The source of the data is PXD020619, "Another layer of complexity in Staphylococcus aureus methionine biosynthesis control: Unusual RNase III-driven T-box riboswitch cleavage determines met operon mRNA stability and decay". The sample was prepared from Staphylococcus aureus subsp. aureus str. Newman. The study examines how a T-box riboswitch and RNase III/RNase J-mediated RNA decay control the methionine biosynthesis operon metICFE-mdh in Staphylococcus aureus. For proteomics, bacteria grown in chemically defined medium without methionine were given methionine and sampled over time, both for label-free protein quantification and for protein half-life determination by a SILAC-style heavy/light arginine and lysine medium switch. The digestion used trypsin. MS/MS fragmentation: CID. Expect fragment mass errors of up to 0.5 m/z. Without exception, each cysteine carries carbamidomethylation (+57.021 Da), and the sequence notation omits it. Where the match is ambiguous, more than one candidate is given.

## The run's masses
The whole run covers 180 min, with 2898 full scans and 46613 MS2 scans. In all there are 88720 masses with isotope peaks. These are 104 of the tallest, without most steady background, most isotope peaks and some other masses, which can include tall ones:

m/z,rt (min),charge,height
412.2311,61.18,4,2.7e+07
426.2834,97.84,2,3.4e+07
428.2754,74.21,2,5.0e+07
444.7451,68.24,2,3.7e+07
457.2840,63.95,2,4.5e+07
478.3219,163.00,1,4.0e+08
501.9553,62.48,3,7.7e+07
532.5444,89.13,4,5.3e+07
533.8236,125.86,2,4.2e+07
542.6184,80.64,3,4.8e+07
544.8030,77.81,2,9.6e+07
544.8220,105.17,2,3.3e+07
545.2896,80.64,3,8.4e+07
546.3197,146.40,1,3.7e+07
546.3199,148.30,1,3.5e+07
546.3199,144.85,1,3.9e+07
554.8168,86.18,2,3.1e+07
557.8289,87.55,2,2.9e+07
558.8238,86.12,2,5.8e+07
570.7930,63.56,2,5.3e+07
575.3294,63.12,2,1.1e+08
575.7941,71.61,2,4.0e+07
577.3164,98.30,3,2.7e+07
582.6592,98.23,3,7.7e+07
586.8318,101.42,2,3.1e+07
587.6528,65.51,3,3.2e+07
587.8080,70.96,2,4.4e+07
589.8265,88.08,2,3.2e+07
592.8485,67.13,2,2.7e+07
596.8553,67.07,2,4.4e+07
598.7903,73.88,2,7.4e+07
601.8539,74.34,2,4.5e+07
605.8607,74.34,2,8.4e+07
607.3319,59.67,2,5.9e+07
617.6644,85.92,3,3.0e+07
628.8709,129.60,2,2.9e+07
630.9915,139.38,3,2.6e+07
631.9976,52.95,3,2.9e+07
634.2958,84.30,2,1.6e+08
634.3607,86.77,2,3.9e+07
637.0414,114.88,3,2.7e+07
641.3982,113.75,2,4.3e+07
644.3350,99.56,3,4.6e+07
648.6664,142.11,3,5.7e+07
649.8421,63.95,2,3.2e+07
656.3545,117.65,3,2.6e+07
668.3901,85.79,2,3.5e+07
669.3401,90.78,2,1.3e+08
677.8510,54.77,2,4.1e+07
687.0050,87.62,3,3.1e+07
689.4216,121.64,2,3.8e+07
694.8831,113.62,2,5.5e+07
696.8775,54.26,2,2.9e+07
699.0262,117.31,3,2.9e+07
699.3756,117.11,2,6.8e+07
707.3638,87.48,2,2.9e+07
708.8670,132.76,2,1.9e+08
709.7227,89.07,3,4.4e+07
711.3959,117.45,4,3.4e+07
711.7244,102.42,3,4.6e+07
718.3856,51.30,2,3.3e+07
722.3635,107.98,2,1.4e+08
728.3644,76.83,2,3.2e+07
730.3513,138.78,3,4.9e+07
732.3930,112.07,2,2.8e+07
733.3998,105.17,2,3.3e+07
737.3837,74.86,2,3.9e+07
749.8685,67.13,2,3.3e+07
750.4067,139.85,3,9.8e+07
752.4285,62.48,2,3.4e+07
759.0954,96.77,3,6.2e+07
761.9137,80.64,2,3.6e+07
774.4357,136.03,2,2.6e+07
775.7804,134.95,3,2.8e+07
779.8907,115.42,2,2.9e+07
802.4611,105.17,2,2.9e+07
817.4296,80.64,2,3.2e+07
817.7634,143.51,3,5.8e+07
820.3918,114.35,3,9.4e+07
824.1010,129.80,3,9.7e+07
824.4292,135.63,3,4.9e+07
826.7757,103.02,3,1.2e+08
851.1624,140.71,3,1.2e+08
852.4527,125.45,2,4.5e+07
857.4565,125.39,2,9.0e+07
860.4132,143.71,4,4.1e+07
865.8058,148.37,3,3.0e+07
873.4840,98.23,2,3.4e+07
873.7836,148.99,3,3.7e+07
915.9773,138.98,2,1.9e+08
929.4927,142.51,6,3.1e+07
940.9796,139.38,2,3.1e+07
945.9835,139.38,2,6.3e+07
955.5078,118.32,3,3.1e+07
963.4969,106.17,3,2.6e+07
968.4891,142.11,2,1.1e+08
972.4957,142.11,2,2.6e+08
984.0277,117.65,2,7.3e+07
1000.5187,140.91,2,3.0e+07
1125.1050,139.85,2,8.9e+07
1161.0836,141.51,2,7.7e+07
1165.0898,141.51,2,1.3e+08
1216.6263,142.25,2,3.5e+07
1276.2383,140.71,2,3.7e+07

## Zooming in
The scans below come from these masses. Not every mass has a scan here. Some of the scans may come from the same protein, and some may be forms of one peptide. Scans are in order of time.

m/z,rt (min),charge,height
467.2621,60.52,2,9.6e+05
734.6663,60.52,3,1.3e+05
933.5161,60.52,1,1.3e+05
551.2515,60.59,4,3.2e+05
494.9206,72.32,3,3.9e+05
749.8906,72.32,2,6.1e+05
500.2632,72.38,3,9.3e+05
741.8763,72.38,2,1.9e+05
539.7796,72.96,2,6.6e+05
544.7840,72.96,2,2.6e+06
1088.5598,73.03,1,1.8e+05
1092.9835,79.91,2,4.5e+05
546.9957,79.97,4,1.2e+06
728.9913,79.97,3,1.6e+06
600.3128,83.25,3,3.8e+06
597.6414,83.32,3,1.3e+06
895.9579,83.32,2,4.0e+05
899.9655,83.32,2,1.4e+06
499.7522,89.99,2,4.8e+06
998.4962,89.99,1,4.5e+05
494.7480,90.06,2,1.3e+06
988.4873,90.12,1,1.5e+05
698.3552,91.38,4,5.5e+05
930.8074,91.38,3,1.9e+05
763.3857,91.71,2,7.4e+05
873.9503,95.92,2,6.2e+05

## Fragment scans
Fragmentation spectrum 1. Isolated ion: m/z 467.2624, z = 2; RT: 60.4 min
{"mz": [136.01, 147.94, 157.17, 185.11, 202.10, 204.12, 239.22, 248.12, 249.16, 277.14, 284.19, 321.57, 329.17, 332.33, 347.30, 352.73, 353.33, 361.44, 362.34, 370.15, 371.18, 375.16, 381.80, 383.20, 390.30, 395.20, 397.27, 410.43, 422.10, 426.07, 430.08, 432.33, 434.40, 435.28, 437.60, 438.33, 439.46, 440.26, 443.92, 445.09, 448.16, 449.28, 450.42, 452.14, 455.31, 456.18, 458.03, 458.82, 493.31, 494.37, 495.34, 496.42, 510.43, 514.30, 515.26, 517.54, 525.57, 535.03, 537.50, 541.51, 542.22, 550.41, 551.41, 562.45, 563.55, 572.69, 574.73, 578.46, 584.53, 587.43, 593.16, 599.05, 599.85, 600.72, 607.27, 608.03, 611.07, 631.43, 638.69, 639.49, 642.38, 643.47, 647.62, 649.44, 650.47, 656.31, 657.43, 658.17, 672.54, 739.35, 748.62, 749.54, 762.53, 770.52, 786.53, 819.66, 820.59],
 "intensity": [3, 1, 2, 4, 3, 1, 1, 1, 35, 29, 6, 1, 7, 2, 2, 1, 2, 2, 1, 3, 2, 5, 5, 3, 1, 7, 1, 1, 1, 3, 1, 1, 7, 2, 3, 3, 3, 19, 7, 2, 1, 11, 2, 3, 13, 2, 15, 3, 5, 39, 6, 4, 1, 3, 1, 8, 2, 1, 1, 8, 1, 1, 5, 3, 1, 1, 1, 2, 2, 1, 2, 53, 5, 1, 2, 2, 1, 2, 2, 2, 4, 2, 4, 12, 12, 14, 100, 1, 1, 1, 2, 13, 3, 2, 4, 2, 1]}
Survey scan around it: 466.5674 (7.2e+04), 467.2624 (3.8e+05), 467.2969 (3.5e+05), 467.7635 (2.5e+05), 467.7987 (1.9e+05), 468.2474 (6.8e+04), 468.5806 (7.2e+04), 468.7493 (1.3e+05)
Peak assignments: y2 (284.19), y4 (494.37), y5 (657.43), y6 (770.52), b2 (277.14), b3 (440.26), b6 (786.53), a2 (249.16), y4 iso1 (495.34)
Leading candidate: YLYPIK[+8.0142]E, 0.99
From: Signal transduction protein TRAP (traP, Q7A2Q4)

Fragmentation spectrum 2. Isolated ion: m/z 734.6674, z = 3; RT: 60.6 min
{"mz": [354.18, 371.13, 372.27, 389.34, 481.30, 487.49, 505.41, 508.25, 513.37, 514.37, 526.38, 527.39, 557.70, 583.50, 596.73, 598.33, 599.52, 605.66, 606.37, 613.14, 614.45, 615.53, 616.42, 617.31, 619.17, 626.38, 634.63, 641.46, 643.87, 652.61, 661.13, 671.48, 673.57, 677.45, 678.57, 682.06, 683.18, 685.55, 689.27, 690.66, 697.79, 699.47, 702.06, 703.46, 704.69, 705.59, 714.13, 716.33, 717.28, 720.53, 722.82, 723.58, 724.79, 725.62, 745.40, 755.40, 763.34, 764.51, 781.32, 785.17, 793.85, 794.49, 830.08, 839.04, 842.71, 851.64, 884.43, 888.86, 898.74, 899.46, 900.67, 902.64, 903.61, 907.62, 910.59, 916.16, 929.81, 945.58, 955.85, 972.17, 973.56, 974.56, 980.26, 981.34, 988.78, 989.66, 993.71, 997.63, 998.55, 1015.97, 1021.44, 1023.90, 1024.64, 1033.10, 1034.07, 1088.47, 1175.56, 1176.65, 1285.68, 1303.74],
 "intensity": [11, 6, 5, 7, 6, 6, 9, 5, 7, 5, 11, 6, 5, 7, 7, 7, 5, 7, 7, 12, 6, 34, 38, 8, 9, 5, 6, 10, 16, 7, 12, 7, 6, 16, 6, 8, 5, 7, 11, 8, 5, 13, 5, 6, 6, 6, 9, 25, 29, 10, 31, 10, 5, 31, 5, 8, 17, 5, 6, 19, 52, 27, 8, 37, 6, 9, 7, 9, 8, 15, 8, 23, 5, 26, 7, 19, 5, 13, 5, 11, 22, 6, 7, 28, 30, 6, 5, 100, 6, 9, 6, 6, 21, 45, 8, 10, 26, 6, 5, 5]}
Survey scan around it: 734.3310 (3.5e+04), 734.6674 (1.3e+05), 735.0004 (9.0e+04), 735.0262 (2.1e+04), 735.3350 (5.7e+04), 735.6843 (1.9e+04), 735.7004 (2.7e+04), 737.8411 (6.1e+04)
Peak assignments: y3 (389.34), y4 (526.38), y5 (641.46), y6 (755.40), y7 (902.64), y8 (973.56), y9 (1088.47), y10 (1175.56), y11 (1303.74), y12(2+) (720.53), y13(2+) (793.85), y14(2+) (851.64), y15(2+) (916.16), y16(2+) (997.63), y17(2+) (1033.10), y17(3+) (689.27), b5 (616.42), b6 (763.34), b7 (899.46), b10(2+) (615.53), b14(2+) (839.04), b15(2+) (907.62), b16(2+) (981.34), b17(2+) (1024.64), y7-H2O (884.43), y11-H2O (1285.68), b3-H2O (354.18), b5-H2O (598.33), b6-H2O (745.40), b16-H2O(2+) (972.17), b5 iso1 (617.31), b6 iso1 (764.51), y7 iso1 (903.61), y8 iso1 (974.56), y10 iso1 (1176.65)
Leading candidate: HAYEDFK[+8.0142]QSDAFNDHFSK[+8.0142], 0.99
From: Signal transduction protein TRAP (traP, Q7A2Q4)

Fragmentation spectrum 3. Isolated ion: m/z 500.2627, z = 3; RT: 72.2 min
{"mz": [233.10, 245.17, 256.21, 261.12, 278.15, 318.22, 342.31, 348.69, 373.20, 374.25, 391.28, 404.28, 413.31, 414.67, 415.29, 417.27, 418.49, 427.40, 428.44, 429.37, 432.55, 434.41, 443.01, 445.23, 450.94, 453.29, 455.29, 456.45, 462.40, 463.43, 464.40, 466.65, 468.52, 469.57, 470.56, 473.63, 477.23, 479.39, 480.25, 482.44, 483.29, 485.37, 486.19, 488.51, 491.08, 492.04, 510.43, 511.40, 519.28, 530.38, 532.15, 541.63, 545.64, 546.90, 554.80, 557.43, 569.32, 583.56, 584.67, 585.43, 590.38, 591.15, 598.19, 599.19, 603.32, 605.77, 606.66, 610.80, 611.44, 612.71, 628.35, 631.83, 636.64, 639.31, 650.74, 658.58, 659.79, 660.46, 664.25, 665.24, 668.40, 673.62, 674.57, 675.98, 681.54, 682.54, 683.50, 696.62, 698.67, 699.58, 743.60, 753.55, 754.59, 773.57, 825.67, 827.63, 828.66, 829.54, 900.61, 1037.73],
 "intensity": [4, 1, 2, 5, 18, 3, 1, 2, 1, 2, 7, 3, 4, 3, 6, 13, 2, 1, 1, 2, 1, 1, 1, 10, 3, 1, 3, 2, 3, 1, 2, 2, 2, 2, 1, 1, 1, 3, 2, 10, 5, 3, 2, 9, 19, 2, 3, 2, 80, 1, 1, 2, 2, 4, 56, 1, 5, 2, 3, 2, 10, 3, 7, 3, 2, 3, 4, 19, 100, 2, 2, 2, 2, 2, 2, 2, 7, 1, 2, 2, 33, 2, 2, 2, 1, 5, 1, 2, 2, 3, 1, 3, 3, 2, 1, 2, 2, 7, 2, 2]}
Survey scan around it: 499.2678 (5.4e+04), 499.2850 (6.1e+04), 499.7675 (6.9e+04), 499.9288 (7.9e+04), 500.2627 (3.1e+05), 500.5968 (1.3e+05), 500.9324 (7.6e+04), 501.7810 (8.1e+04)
Peak assignments: y2 (318.22), y6(2+) (413.31), y8(2+) (519.28), y9(2+) (554.80), y10(2+) (611.44), y11(2+) (668.40), b2 (278.15), b3 (391.28), b2-NH3 (261.12), b4-NH3 (445.23)
Leading candidate: YNLAPDELEK[+8.0142]YK[+8.0142], 0.99
From: UPF0355 protein SAV0387 (SAV0387, Q99WJ2)

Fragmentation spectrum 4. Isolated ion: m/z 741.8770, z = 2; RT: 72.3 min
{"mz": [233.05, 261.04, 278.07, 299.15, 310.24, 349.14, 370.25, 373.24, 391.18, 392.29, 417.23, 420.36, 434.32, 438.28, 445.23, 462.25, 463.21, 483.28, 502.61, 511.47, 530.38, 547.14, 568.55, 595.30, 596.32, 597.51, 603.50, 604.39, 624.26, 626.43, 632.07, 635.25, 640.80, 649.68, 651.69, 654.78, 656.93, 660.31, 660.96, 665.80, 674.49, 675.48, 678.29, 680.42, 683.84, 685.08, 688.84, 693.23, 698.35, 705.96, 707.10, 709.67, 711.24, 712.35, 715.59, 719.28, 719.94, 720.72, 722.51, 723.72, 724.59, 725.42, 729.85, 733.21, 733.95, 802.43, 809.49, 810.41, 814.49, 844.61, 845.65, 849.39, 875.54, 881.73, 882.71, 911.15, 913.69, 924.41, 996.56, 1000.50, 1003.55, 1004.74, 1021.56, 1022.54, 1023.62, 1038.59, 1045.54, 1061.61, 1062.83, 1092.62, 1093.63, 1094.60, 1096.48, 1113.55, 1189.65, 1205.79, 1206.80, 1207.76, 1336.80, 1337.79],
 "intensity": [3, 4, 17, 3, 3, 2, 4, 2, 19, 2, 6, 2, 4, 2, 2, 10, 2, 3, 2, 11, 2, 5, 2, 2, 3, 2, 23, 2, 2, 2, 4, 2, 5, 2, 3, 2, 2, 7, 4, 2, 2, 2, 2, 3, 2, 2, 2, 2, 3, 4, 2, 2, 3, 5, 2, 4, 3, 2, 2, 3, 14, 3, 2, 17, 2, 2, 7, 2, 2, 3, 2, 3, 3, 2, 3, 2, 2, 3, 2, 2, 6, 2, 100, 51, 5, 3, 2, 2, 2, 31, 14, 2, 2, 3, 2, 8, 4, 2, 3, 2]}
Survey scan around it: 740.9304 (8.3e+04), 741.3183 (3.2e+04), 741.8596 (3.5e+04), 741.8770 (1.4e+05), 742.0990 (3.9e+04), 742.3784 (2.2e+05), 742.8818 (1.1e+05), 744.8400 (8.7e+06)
Relative to scan 3, the neutral mass is about 16.03 Da lighter. Shared peaks include scan 3's b2 and b3. Moved by the same mass, divided by the ion's charge: that scan's y8(2+) to 511.47, y10(2+) to 603.50.
Peak assignments: y2 (310.24), y3 (438.28), y5 (680.42), y6 (809.49), y7 (924.41), y8 (1021.56), y8(2+) (511.47), y9 (1092.62), y10 (1205.79), y10(2+) (603.50), b2 (278.07), b3 (391.18), b4 (462.25), b9 (1045.54), b11 (1336.80), y8-H2O (1003.55), b2-NH3 (261.04), b4-NH3 (445.23), a4 (434.32), parent-H2O(2+) (733.21), b3 iso1 (392.29), b4 iso1 (463.21), y6 iso1 (810.41), y8-H2O iso1 (1004.74), y8 iso1 (1022.54), y9 iso1 (1093.63), y10 iso1 (1206.80), b11 iso1 (1337.79)
Leading candidate: YNLAPDELEKYK, 0.99
From: UPF0355 protein SAV0387 (SAV0387, Q99WJ2)

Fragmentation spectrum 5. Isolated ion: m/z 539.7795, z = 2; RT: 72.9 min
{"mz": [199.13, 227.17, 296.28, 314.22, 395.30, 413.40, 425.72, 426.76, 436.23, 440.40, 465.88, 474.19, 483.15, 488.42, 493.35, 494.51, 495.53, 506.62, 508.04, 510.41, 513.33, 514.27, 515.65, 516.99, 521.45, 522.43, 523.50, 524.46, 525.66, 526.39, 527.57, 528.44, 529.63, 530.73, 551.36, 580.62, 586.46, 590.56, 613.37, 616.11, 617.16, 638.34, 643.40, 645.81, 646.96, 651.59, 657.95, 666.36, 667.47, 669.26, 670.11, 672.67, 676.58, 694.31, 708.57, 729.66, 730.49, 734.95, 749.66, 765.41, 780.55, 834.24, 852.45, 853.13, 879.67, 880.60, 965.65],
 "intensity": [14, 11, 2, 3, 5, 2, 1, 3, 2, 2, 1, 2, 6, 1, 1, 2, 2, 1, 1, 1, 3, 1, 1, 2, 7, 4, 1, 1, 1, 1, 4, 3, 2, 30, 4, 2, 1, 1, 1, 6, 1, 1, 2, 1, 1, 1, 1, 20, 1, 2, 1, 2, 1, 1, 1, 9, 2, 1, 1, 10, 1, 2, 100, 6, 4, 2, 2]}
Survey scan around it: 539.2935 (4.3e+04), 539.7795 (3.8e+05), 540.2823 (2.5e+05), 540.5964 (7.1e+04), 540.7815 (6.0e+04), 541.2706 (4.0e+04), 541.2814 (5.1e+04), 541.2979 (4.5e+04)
Peak assignments: y4 (551.36), y5 (666.36), y6 (765.41), y7 (852.45), y7(2+) (426.76), b2 (227.17), b3 (314.22), b4-H2O (395.30), a2 (199.13), parent-H2O(2+) (530.73), y5 iso1 (667.47)
Leading candidate: LISVDDNFR, 0.99
From: Signal transduction protein TRAP (traP, Q7A2Q4)

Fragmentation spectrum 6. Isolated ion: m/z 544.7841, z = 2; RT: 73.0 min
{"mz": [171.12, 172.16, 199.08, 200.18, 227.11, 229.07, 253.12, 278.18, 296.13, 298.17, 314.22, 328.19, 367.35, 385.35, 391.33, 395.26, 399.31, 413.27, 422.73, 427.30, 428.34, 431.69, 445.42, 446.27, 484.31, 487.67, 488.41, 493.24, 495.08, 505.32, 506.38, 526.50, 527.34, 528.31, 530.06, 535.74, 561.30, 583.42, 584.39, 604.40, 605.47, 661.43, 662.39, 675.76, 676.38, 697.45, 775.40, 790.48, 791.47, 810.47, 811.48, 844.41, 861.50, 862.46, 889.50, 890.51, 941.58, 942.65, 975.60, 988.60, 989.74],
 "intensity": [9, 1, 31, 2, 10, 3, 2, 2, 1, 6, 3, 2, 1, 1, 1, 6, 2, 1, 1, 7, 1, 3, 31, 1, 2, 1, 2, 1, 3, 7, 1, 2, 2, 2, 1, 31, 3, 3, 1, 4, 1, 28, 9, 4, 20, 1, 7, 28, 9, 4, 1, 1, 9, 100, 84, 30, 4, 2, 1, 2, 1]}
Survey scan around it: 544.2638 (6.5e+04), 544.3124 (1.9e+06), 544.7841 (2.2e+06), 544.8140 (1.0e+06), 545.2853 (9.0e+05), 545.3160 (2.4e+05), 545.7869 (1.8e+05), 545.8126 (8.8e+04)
Relative to scan 5, the neutral mass is about 10.01 Da heavier. Shared peaks include that scan's b2. Moved by the same mass, divided by the ion's charge: scan 5's y4 to 561.30, y5 to 676.38, y6 to 775.40, y7 to 862.46, y7(2+) to 431.69.
Peak assignments: y4 (561.30), y5 (676.38), y6 (775.40), y7 (862.46), y7(2+) (431.69), b2 (227.11), b4-H2O (395.26), a2 (199.08), parent-H2O(2+) (535.74)
Leading candidate: LISVDDNFR[+10.0083], 0.99
From: Signal transduction protein TRAP (traP, Q7A2Q4)

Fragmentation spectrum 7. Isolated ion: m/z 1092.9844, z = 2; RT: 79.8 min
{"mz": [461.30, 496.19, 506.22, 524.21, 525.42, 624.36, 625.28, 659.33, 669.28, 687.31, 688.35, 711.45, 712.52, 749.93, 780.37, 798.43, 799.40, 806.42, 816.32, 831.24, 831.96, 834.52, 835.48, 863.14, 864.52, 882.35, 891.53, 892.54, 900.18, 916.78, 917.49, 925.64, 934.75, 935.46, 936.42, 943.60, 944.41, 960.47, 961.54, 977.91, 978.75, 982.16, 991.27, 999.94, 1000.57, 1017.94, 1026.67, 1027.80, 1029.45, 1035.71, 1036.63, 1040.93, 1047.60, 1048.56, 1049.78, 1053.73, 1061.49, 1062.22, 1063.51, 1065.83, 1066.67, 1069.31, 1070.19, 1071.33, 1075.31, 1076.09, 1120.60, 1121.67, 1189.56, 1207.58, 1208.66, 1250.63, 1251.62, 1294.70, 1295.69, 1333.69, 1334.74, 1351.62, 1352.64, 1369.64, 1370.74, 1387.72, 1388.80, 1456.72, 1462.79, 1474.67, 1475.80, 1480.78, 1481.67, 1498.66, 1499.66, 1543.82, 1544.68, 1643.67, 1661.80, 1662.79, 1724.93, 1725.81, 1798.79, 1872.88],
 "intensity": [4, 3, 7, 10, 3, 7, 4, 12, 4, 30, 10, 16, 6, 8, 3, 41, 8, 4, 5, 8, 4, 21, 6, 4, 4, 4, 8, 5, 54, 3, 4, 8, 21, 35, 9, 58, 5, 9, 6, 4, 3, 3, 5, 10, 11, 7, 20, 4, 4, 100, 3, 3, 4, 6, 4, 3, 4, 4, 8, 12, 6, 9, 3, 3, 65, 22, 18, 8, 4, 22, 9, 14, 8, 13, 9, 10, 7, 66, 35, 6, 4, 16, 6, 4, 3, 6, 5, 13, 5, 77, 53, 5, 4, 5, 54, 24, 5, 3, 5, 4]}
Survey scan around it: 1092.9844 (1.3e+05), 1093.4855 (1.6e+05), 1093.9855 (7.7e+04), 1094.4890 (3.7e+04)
Peak assignments: y3 (461.30), y4 (624.36), y5 (711.45), y6 (798.43), y7 (935.46), y8 (1063.51), y9 (1120.60), y10 (1207.58), y11 (1294.70), y12 (1351.62), y13 (1498.66), y13(2+) (749.93), y14 (1661.80), y15 (1798.79), y15(2+) (900.18), y16(2+) (943.60), y17(2+) (999.94), y18(2+) (1035.71), b5 (524.21), b6 (687.31), b7 (834.52), b8 (891.53), b12 (1250.63), b13 (1387.72), b14 (1474.67), b16 (1724.93), y6-H2O (780.37), y7-H2O (917.49), y10-H2O (1189.56), y12-H2O (1333.69), y13-H2O (1480.78), y18-H2O(2+) (1026.67), b5-H2O (506.22), b6-H2O (669.28), b9-H2O (960.47), b10-H2O (1047.60), b13-H2O (1369.64), b14-H2O (1456.72), b15-H2O (1543.82), a6 (659.33), a7 (806.42), y4 iso1 (625.28), b6 iso1 (688.35), y5 iso1 (712.52), y6 iso1 (799.40), b7 iso1 (835.48), b8 iso1 (892.54), y7 iso1 (936.42), b9-H2O iso1 (961.54), y9 iso1 (1121.67), y10 iso1 (1208.66), b12 iso1 (1251.62), y11 iso1 (1295.69), y12-H2O iso1 (1334.74), y12 iso1 (1352.64), b13 iso1 (1388.80), b14 iso1 (1475.80), y13 iso1 (1499.66), y14 iso1 (1662.79), b16 iso1 (1725.81)
Leading candidate: DALSHYFGSSGQHSSYFER[+10.0083], 0.99
From: Signal transduction protein TRAP (traP, Q7A2Q4)

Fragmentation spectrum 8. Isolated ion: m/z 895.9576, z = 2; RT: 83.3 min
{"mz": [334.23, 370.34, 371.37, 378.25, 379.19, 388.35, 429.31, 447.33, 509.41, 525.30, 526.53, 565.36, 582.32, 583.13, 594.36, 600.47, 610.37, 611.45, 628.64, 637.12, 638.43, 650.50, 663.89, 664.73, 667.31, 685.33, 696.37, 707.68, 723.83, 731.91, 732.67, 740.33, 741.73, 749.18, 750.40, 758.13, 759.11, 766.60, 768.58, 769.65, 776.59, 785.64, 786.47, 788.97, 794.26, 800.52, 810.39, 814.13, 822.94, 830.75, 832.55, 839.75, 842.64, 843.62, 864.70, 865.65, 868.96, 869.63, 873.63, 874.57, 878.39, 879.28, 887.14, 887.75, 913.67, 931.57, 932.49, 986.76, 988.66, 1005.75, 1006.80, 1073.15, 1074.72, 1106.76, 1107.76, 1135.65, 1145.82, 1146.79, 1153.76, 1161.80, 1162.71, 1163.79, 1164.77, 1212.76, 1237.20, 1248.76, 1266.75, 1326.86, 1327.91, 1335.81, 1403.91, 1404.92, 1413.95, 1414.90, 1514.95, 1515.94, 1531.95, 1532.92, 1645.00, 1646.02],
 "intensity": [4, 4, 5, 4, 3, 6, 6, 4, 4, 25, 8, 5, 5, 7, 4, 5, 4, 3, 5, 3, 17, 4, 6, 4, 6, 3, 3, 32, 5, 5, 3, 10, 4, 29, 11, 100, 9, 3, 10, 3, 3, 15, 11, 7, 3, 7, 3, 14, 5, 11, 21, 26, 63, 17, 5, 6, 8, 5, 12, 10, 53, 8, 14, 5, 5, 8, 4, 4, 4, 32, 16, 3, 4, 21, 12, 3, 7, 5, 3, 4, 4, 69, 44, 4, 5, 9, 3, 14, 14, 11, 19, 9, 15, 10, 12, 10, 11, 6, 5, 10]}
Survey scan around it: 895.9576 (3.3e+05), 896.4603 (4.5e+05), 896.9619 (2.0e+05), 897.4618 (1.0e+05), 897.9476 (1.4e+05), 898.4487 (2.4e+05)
Peak assignments: y3 (388.35), y5 (638.43), y6 (785.64), y7 (842.64), y8 (1005.75), y9 (1106.76), y10 (1163.79), y11 (1326.86), y12 (1413.95), y12(2+) (707.68), y13 (1514.95), y13(2+) (758.13), y14(2+) (839.75), b3 (378.25), b10 (1153.76), b11 (1266.75), b12 (1403.91), b13 (1531.95), b14 (1645.00), y3-H2O (370.34), y3-NH3 (371.37), y10-H2O (1145.82), y13-H2O(2+) (749.18), y14-H2O(2+) (830.75), b4-H2O (447.33), b5-H2O (610.37), b8-H2O (931.57), b10-H2O (1135.65), b11-H2O (1248.76), a5 (600.47), y6-NH3 or b7-H2O (768.58), parent-H2O(2+) (887.14), y7 iso1 (843.62), b8-H2O iso1 (932.49), y8 iso1 (1006.80), y9 iso1 (1107.76), y10 iso1 (1164.77), y11 iso1 (1327.91), b12 iso1 (1404.92), y12 iso1 (1414.90), y13 iso1 (1515.94), b13 iso1 (1532.92)
Leading candidate: LYTSYGTYGFLHQIK, 0.99
From: Signal transduction protein TRAP (traP, Q7A2Q4)

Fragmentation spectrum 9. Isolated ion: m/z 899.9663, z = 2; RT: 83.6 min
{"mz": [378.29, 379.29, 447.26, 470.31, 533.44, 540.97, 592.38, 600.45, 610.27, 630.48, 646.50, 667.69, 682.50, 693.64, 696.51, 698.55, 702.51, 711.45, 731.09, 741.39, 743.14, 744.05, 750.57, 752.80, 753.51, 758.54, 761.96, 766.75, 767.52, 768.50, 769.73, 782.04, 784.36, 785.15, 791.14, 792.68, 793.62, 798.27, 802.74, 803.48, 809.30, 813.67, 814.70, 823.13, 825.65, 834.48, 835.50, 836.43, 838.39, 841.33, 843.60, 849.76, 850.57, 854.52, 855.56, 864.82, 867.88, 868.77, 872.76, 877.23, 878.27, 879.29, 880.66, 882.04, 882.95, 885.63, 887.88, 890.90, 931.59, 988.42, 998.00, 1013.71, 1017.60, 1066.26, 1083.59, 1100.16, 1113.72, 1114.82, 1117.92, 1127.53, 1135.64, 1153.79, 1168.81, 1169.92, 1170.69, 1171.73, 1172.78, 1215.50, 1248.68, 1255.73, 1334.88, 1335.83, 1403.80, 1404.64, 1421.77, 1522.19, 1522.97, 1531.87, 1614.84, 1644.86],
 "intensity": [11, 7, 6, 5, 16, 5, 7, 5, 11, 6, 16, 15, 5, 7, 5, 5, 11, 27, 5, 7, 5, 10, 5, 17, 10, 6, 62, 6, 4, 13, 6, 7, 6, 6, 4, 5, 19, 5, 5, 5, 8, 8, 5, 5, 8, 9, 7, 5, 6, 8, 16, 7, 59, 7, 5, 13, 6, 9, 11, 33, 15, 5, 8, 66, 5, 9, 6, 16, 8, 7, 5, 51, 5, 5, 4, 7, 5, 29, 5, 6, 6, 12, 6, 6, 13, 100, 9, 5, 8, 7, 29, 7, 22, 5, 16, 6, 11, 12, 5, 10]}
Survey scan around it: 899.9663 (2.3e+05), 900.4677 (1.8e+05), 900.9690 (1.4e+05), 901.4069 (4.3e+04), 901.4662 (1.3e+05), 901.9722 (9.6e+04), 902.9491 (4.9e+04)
Compared with scan 8, the neutral mass is about 8.02 Da heavier. The peaks in common include that scan's b3, b12, b13 and b14. Moved by the same mass: scan 8's y5 to 646.50, y6 to 793.62, y7 to 850.57, y8 to 1013.71, y9 to 1114.82.
Peak assignments: y4 (533.44), y5 (646.50), y6 (793.62), y7 (850.57), y8 (1013.71), y9 (1114.82), y10 (1171.73), y11 (1334.88), y12 (1421.77), y12(2+) (711.45), y13 (1522.97), y13(2+) (761.96), y14(2+) (843.60), b3 (378.29), b12 (1403.80), b13 (1531.87), b14 (1644.86), b4-H2O (447.26), b5-H2O (610.27), b7-H2O (768.50), b8-H2O (931.59), b10-H2O (1135.64), b11-H2O (1248.68), a5 (600.45), a7 (758.54), b12(2+) or y12-H2O(2+) (702.51), y10-H2O or b10 (1153.79), parent-H2O(2+) (890.90), y10 iso1 (1172.78), y11 iso1 (1335.83), b12 iso1 (1404.64)
Leading candidate: LYTSYGTYGFLHQIK[+8.0142], 0.99
From: Signal transduction protein TRAP (traP, Q7A2Q4)

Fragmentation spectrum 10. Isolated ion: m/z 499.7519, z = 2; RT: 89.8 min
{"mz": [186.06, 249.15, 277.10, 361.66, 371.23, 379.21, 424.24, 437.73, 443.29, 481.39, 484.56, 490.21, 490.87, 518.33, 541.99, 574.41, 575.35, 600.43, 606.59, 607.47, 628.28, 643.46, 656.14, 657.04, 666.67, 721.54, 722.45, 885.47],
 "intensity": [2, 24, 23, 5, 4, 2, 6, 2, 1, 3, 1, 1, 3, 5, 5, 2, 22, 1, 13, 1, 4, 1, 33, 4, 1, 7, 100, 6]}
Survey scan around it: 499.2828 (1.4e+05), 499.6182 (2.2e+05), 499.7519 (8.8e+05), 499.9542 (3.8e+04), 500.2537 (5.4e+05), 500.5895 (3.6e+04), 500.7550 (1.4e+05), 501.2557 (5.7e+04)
Peak assignments: y3 (371.23), y4 (518.33), y5 (575.35), y6 (722.45), y6(2+) (361.66), y7 (885.47), b2 (277.10), b3 (424.24), b4 (481.39), b5 (628.28), a2 (249.15), parent-H2O(2+) (490.87)
Leading candidate: IYFGFADR[+10.0083], 0.99
From: Signal transduction protein TRAP (traP, Q7A2Q4)

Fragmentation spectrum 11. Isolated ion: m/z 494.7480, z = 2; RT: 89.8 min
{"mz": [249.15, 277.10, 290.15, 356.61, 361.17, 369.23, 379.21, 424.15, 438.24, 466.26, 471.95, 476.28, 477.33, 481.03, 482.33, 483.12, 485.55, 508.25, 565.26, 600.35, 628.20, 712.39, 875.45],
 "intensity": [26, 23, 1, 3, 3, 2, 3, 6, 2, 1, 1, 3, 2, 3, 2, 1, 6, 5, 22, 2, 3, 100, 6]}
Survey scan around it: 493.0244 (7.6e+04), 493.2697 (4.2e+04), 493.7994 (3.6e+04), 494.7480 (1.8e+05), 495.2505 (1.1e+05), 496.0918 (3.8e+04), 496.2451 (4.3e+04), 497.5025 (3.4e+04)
Compared with scan 10, this peptide measures about 10.01 Da lighter. Recurring here: scan 10's b2, b3 and b5. Moved by the same mass, divided by the ion's charge: that scan's y3 to 361.17, y4 to 508.25, y5 to 565.26, y6 to 712.39, y6(2+) to 356.61.
Peak assignments: y2 (290.15), y3 (361.17), y4 (508.25), y5 (565.26), y6 (712.39), y6(2+) (356.61), y7 (875.45), b2 (277.10), b3 (424.15), b5 (628.20), a2 (249.15), a5 (600.35)
Leading candidate: IYFGFADR, 0.99
From: Signal transduction protein TRAP (traP, Q7A2Q4)

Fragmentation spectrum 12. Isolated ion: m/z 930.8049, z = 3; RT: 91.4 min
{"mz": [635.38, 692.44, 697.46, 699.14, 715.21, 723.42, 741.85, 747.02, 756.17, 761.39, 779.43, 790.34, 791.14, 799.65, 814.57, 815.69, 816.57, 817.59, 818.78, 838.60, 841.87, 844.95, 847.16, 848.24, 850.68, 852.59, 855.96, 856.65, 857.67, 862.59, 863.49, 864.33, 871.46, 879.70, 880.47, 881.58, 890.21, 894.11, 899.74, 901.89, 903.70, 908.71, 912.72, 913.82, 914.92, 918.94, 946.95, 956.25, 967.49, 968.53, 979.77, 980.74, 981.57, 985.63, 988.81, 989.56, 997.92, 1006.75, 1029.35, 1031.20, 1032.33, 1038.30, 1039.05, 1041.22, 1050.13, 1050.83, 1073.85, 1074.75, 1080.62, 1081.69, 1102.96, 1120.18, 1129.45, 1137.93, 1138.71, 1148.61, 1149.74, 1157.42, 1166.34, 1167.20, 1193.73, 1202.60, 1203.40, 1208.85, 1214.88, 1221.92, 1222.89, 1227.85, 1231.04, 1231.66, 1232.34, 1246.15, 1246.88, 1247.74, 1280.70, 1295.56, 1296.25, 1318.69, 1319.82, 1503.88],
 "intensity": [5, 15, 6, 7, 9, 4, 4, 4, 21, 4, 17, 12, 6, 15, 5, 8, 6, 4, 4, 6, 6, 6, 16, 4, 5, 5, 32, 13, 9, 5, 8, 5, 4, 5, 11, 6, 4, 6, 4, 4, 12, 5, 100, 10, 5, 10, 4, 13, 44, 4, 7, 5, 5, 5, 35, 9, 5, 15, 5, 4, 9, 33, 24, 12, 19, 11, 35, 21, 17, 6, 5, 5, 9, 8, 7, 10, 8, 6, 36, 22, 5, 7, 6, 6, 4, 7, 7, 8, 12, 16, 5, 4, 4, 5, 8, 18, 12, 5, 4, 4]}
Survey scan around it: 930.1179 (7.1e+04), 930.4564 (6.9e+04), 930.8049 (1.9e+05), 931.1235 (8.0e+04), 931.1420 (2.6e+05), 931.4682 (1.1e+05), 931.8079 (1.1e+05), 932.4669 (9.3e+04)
Peak assignments: y5 (635.38), y6 (692.44), y7 (779.43), y8 (880.47), y9 (967.49), y10 (1080.62), y12 (1280.70), y22(2+) (1227.85), b13(2+) (756.17), b14(2+) (799.65), b15(2+) (855.96), b16(2+) (912.72), b17(2+) (956.25), b18(2+) (1006.75), b19(2+) (1050.13), b21(2+) (1129.45), b15-H2O(2+) (847.16), b16-H2O(2+) (903.70), b19-H2O(2+) (1041.22), y8 iso1 (881.58), y9 iso1 (968.53), y10 iso1 (1081.69)
Leading candidate: SK[+8.0142]LHLNDLHDSEISLISTSGTFSDR[+10.0083], 0.99
From: UPF0355 protein SAV0387 (SAV0387, Q99WJ2)

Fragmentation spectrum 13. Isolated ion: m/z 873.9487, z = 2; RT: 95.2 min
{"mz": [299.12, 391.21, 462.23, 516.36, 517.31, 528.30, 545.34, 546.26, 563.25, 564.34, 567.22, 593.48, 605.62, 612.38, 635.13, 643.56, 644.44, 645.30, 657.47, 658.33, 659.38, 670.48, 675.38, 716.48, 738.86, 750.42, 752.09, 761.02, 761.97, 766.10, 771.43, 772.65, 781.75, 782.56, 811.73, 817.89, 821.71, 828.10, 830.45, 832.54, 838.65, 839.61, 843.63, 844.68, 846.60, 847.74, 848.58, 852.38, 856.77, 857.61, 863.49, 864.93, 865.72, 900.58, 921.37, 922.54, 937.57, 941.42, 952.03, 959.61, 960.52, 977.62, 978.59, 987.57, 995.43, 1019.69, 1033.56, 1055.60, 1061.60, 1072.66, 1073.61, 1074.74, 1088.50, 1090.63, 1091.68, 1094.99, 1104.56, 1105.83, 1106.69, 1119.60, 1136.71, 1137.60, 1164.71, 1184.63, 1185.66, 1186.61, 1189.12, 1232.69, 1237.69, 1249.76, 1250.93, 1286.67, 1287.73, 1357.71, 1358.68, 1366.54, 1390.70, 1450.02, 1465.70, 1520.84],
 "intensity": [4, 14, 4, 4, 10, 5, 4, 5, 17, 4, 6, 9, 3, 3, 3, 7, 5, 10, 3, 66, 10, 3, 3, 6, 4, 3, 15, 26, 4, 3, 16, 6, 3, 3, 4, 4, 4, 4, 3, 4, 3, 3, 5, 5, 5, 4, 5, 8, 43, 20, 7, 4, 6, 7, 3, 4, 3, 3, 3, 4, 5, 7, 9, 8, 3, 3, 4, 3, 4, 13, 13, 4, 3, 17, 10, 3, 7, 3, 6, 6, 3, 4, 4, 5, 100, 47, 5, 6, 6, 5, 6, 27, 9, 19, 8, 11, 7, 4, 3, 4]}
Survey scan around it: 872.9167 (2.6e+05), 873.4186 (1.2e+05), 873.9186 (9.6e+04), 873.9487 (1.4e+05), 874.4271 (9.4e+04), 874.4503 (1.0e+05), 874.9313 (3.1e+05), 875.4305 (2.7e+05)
Peak assignments: -
Leading candidate: no peptide assigned

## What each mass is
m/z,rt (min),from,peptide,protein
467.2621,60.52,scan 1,YLYPIK[+8.0142]E,traP
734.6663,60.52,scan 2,HAYEDFK[+8.0142]QSDAFNDHFSK[+8.0142],traP
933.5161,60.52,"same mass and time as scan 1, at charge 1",YLYPIK[+8.0142]E,traP
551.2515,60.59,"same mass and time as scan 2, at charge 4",HAYEDFK[+8.0142]QSDAFNDHFSK[+8.0142],traP
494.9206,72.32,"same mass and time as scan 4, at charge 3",YNLAPDELEKYK,SAV0387
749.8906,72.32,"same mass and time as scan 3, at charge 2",YNLAPDELEK[+8.0142]YK[+8.0142],SAV0387
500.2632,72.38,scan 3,YNLAPDELEK[+8.0142]YK[+8.0142],SAV0387
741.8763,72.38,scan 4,YNLAPDELEKYK,SAV0387
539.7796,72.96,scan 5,LISVDDNFR,traP
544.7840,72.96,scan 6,LISVDDNFR[+10.0083],traP
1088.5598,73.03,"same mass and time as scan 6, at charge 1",LISVDDNFR[+10.0083],traP
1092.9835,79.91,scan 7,DALSHYFGSSGQHSSYFER[+10.0083],traP
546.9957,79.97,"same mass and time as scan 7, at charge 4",DALSHYFGSSGQHSSYFER[+10.0083],traP
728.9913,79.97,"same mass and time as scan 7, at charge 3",DALSHYFGSSGQHSSYFER[+10.0083],traP
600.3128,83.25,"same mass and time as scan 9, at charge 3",LYTSYGTYGFLHQIK[+8.0142],traP
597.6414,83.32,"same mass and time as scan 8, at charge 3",LYTSYGTYGFLHQIK,traP
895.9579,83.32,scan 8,LYTSYGTYGFLHQIK,traP
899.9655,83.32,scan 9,LYTSYGTYGFLHQIK[+8.0142],traP
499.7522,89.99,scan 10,IYFGFADR[+10.0083],traP
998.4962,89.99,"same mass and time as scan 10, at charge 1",IYFGFADR[+10.0083],traP
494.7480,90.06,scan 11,IYFGFADR,traP
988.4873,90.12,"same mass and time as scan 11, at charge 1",IYFGFADR,traP
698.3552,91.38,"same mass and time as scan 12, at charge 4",SK[+8.0142]LHLNDLHDSEISLISTSGTFSDR[+10.0083],SAV0387
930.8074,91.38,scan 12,SK[+8.0142]LHLNDLHDSEISLISTSGTFSDR[+10.0083],SAV0387
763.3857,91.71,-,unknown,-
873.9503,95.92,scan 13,unknown,-

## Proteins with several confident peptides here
- Scans 1, 2, 5, 6, 7, 8, 9, 10 and 11: 6 peptides of Signal transduction protein TRAP (traP, Q7A2Q4). These scans cover residues 4-18, 87-95 and 116-167 of its 167 residues.
- Scans 3, 4 and 12: 2 peptides of UPF0355 protein SAV0387 (SAV0387, Q99WJ2). These scans cover residues 36-60 and 78-89 of its 135 residues.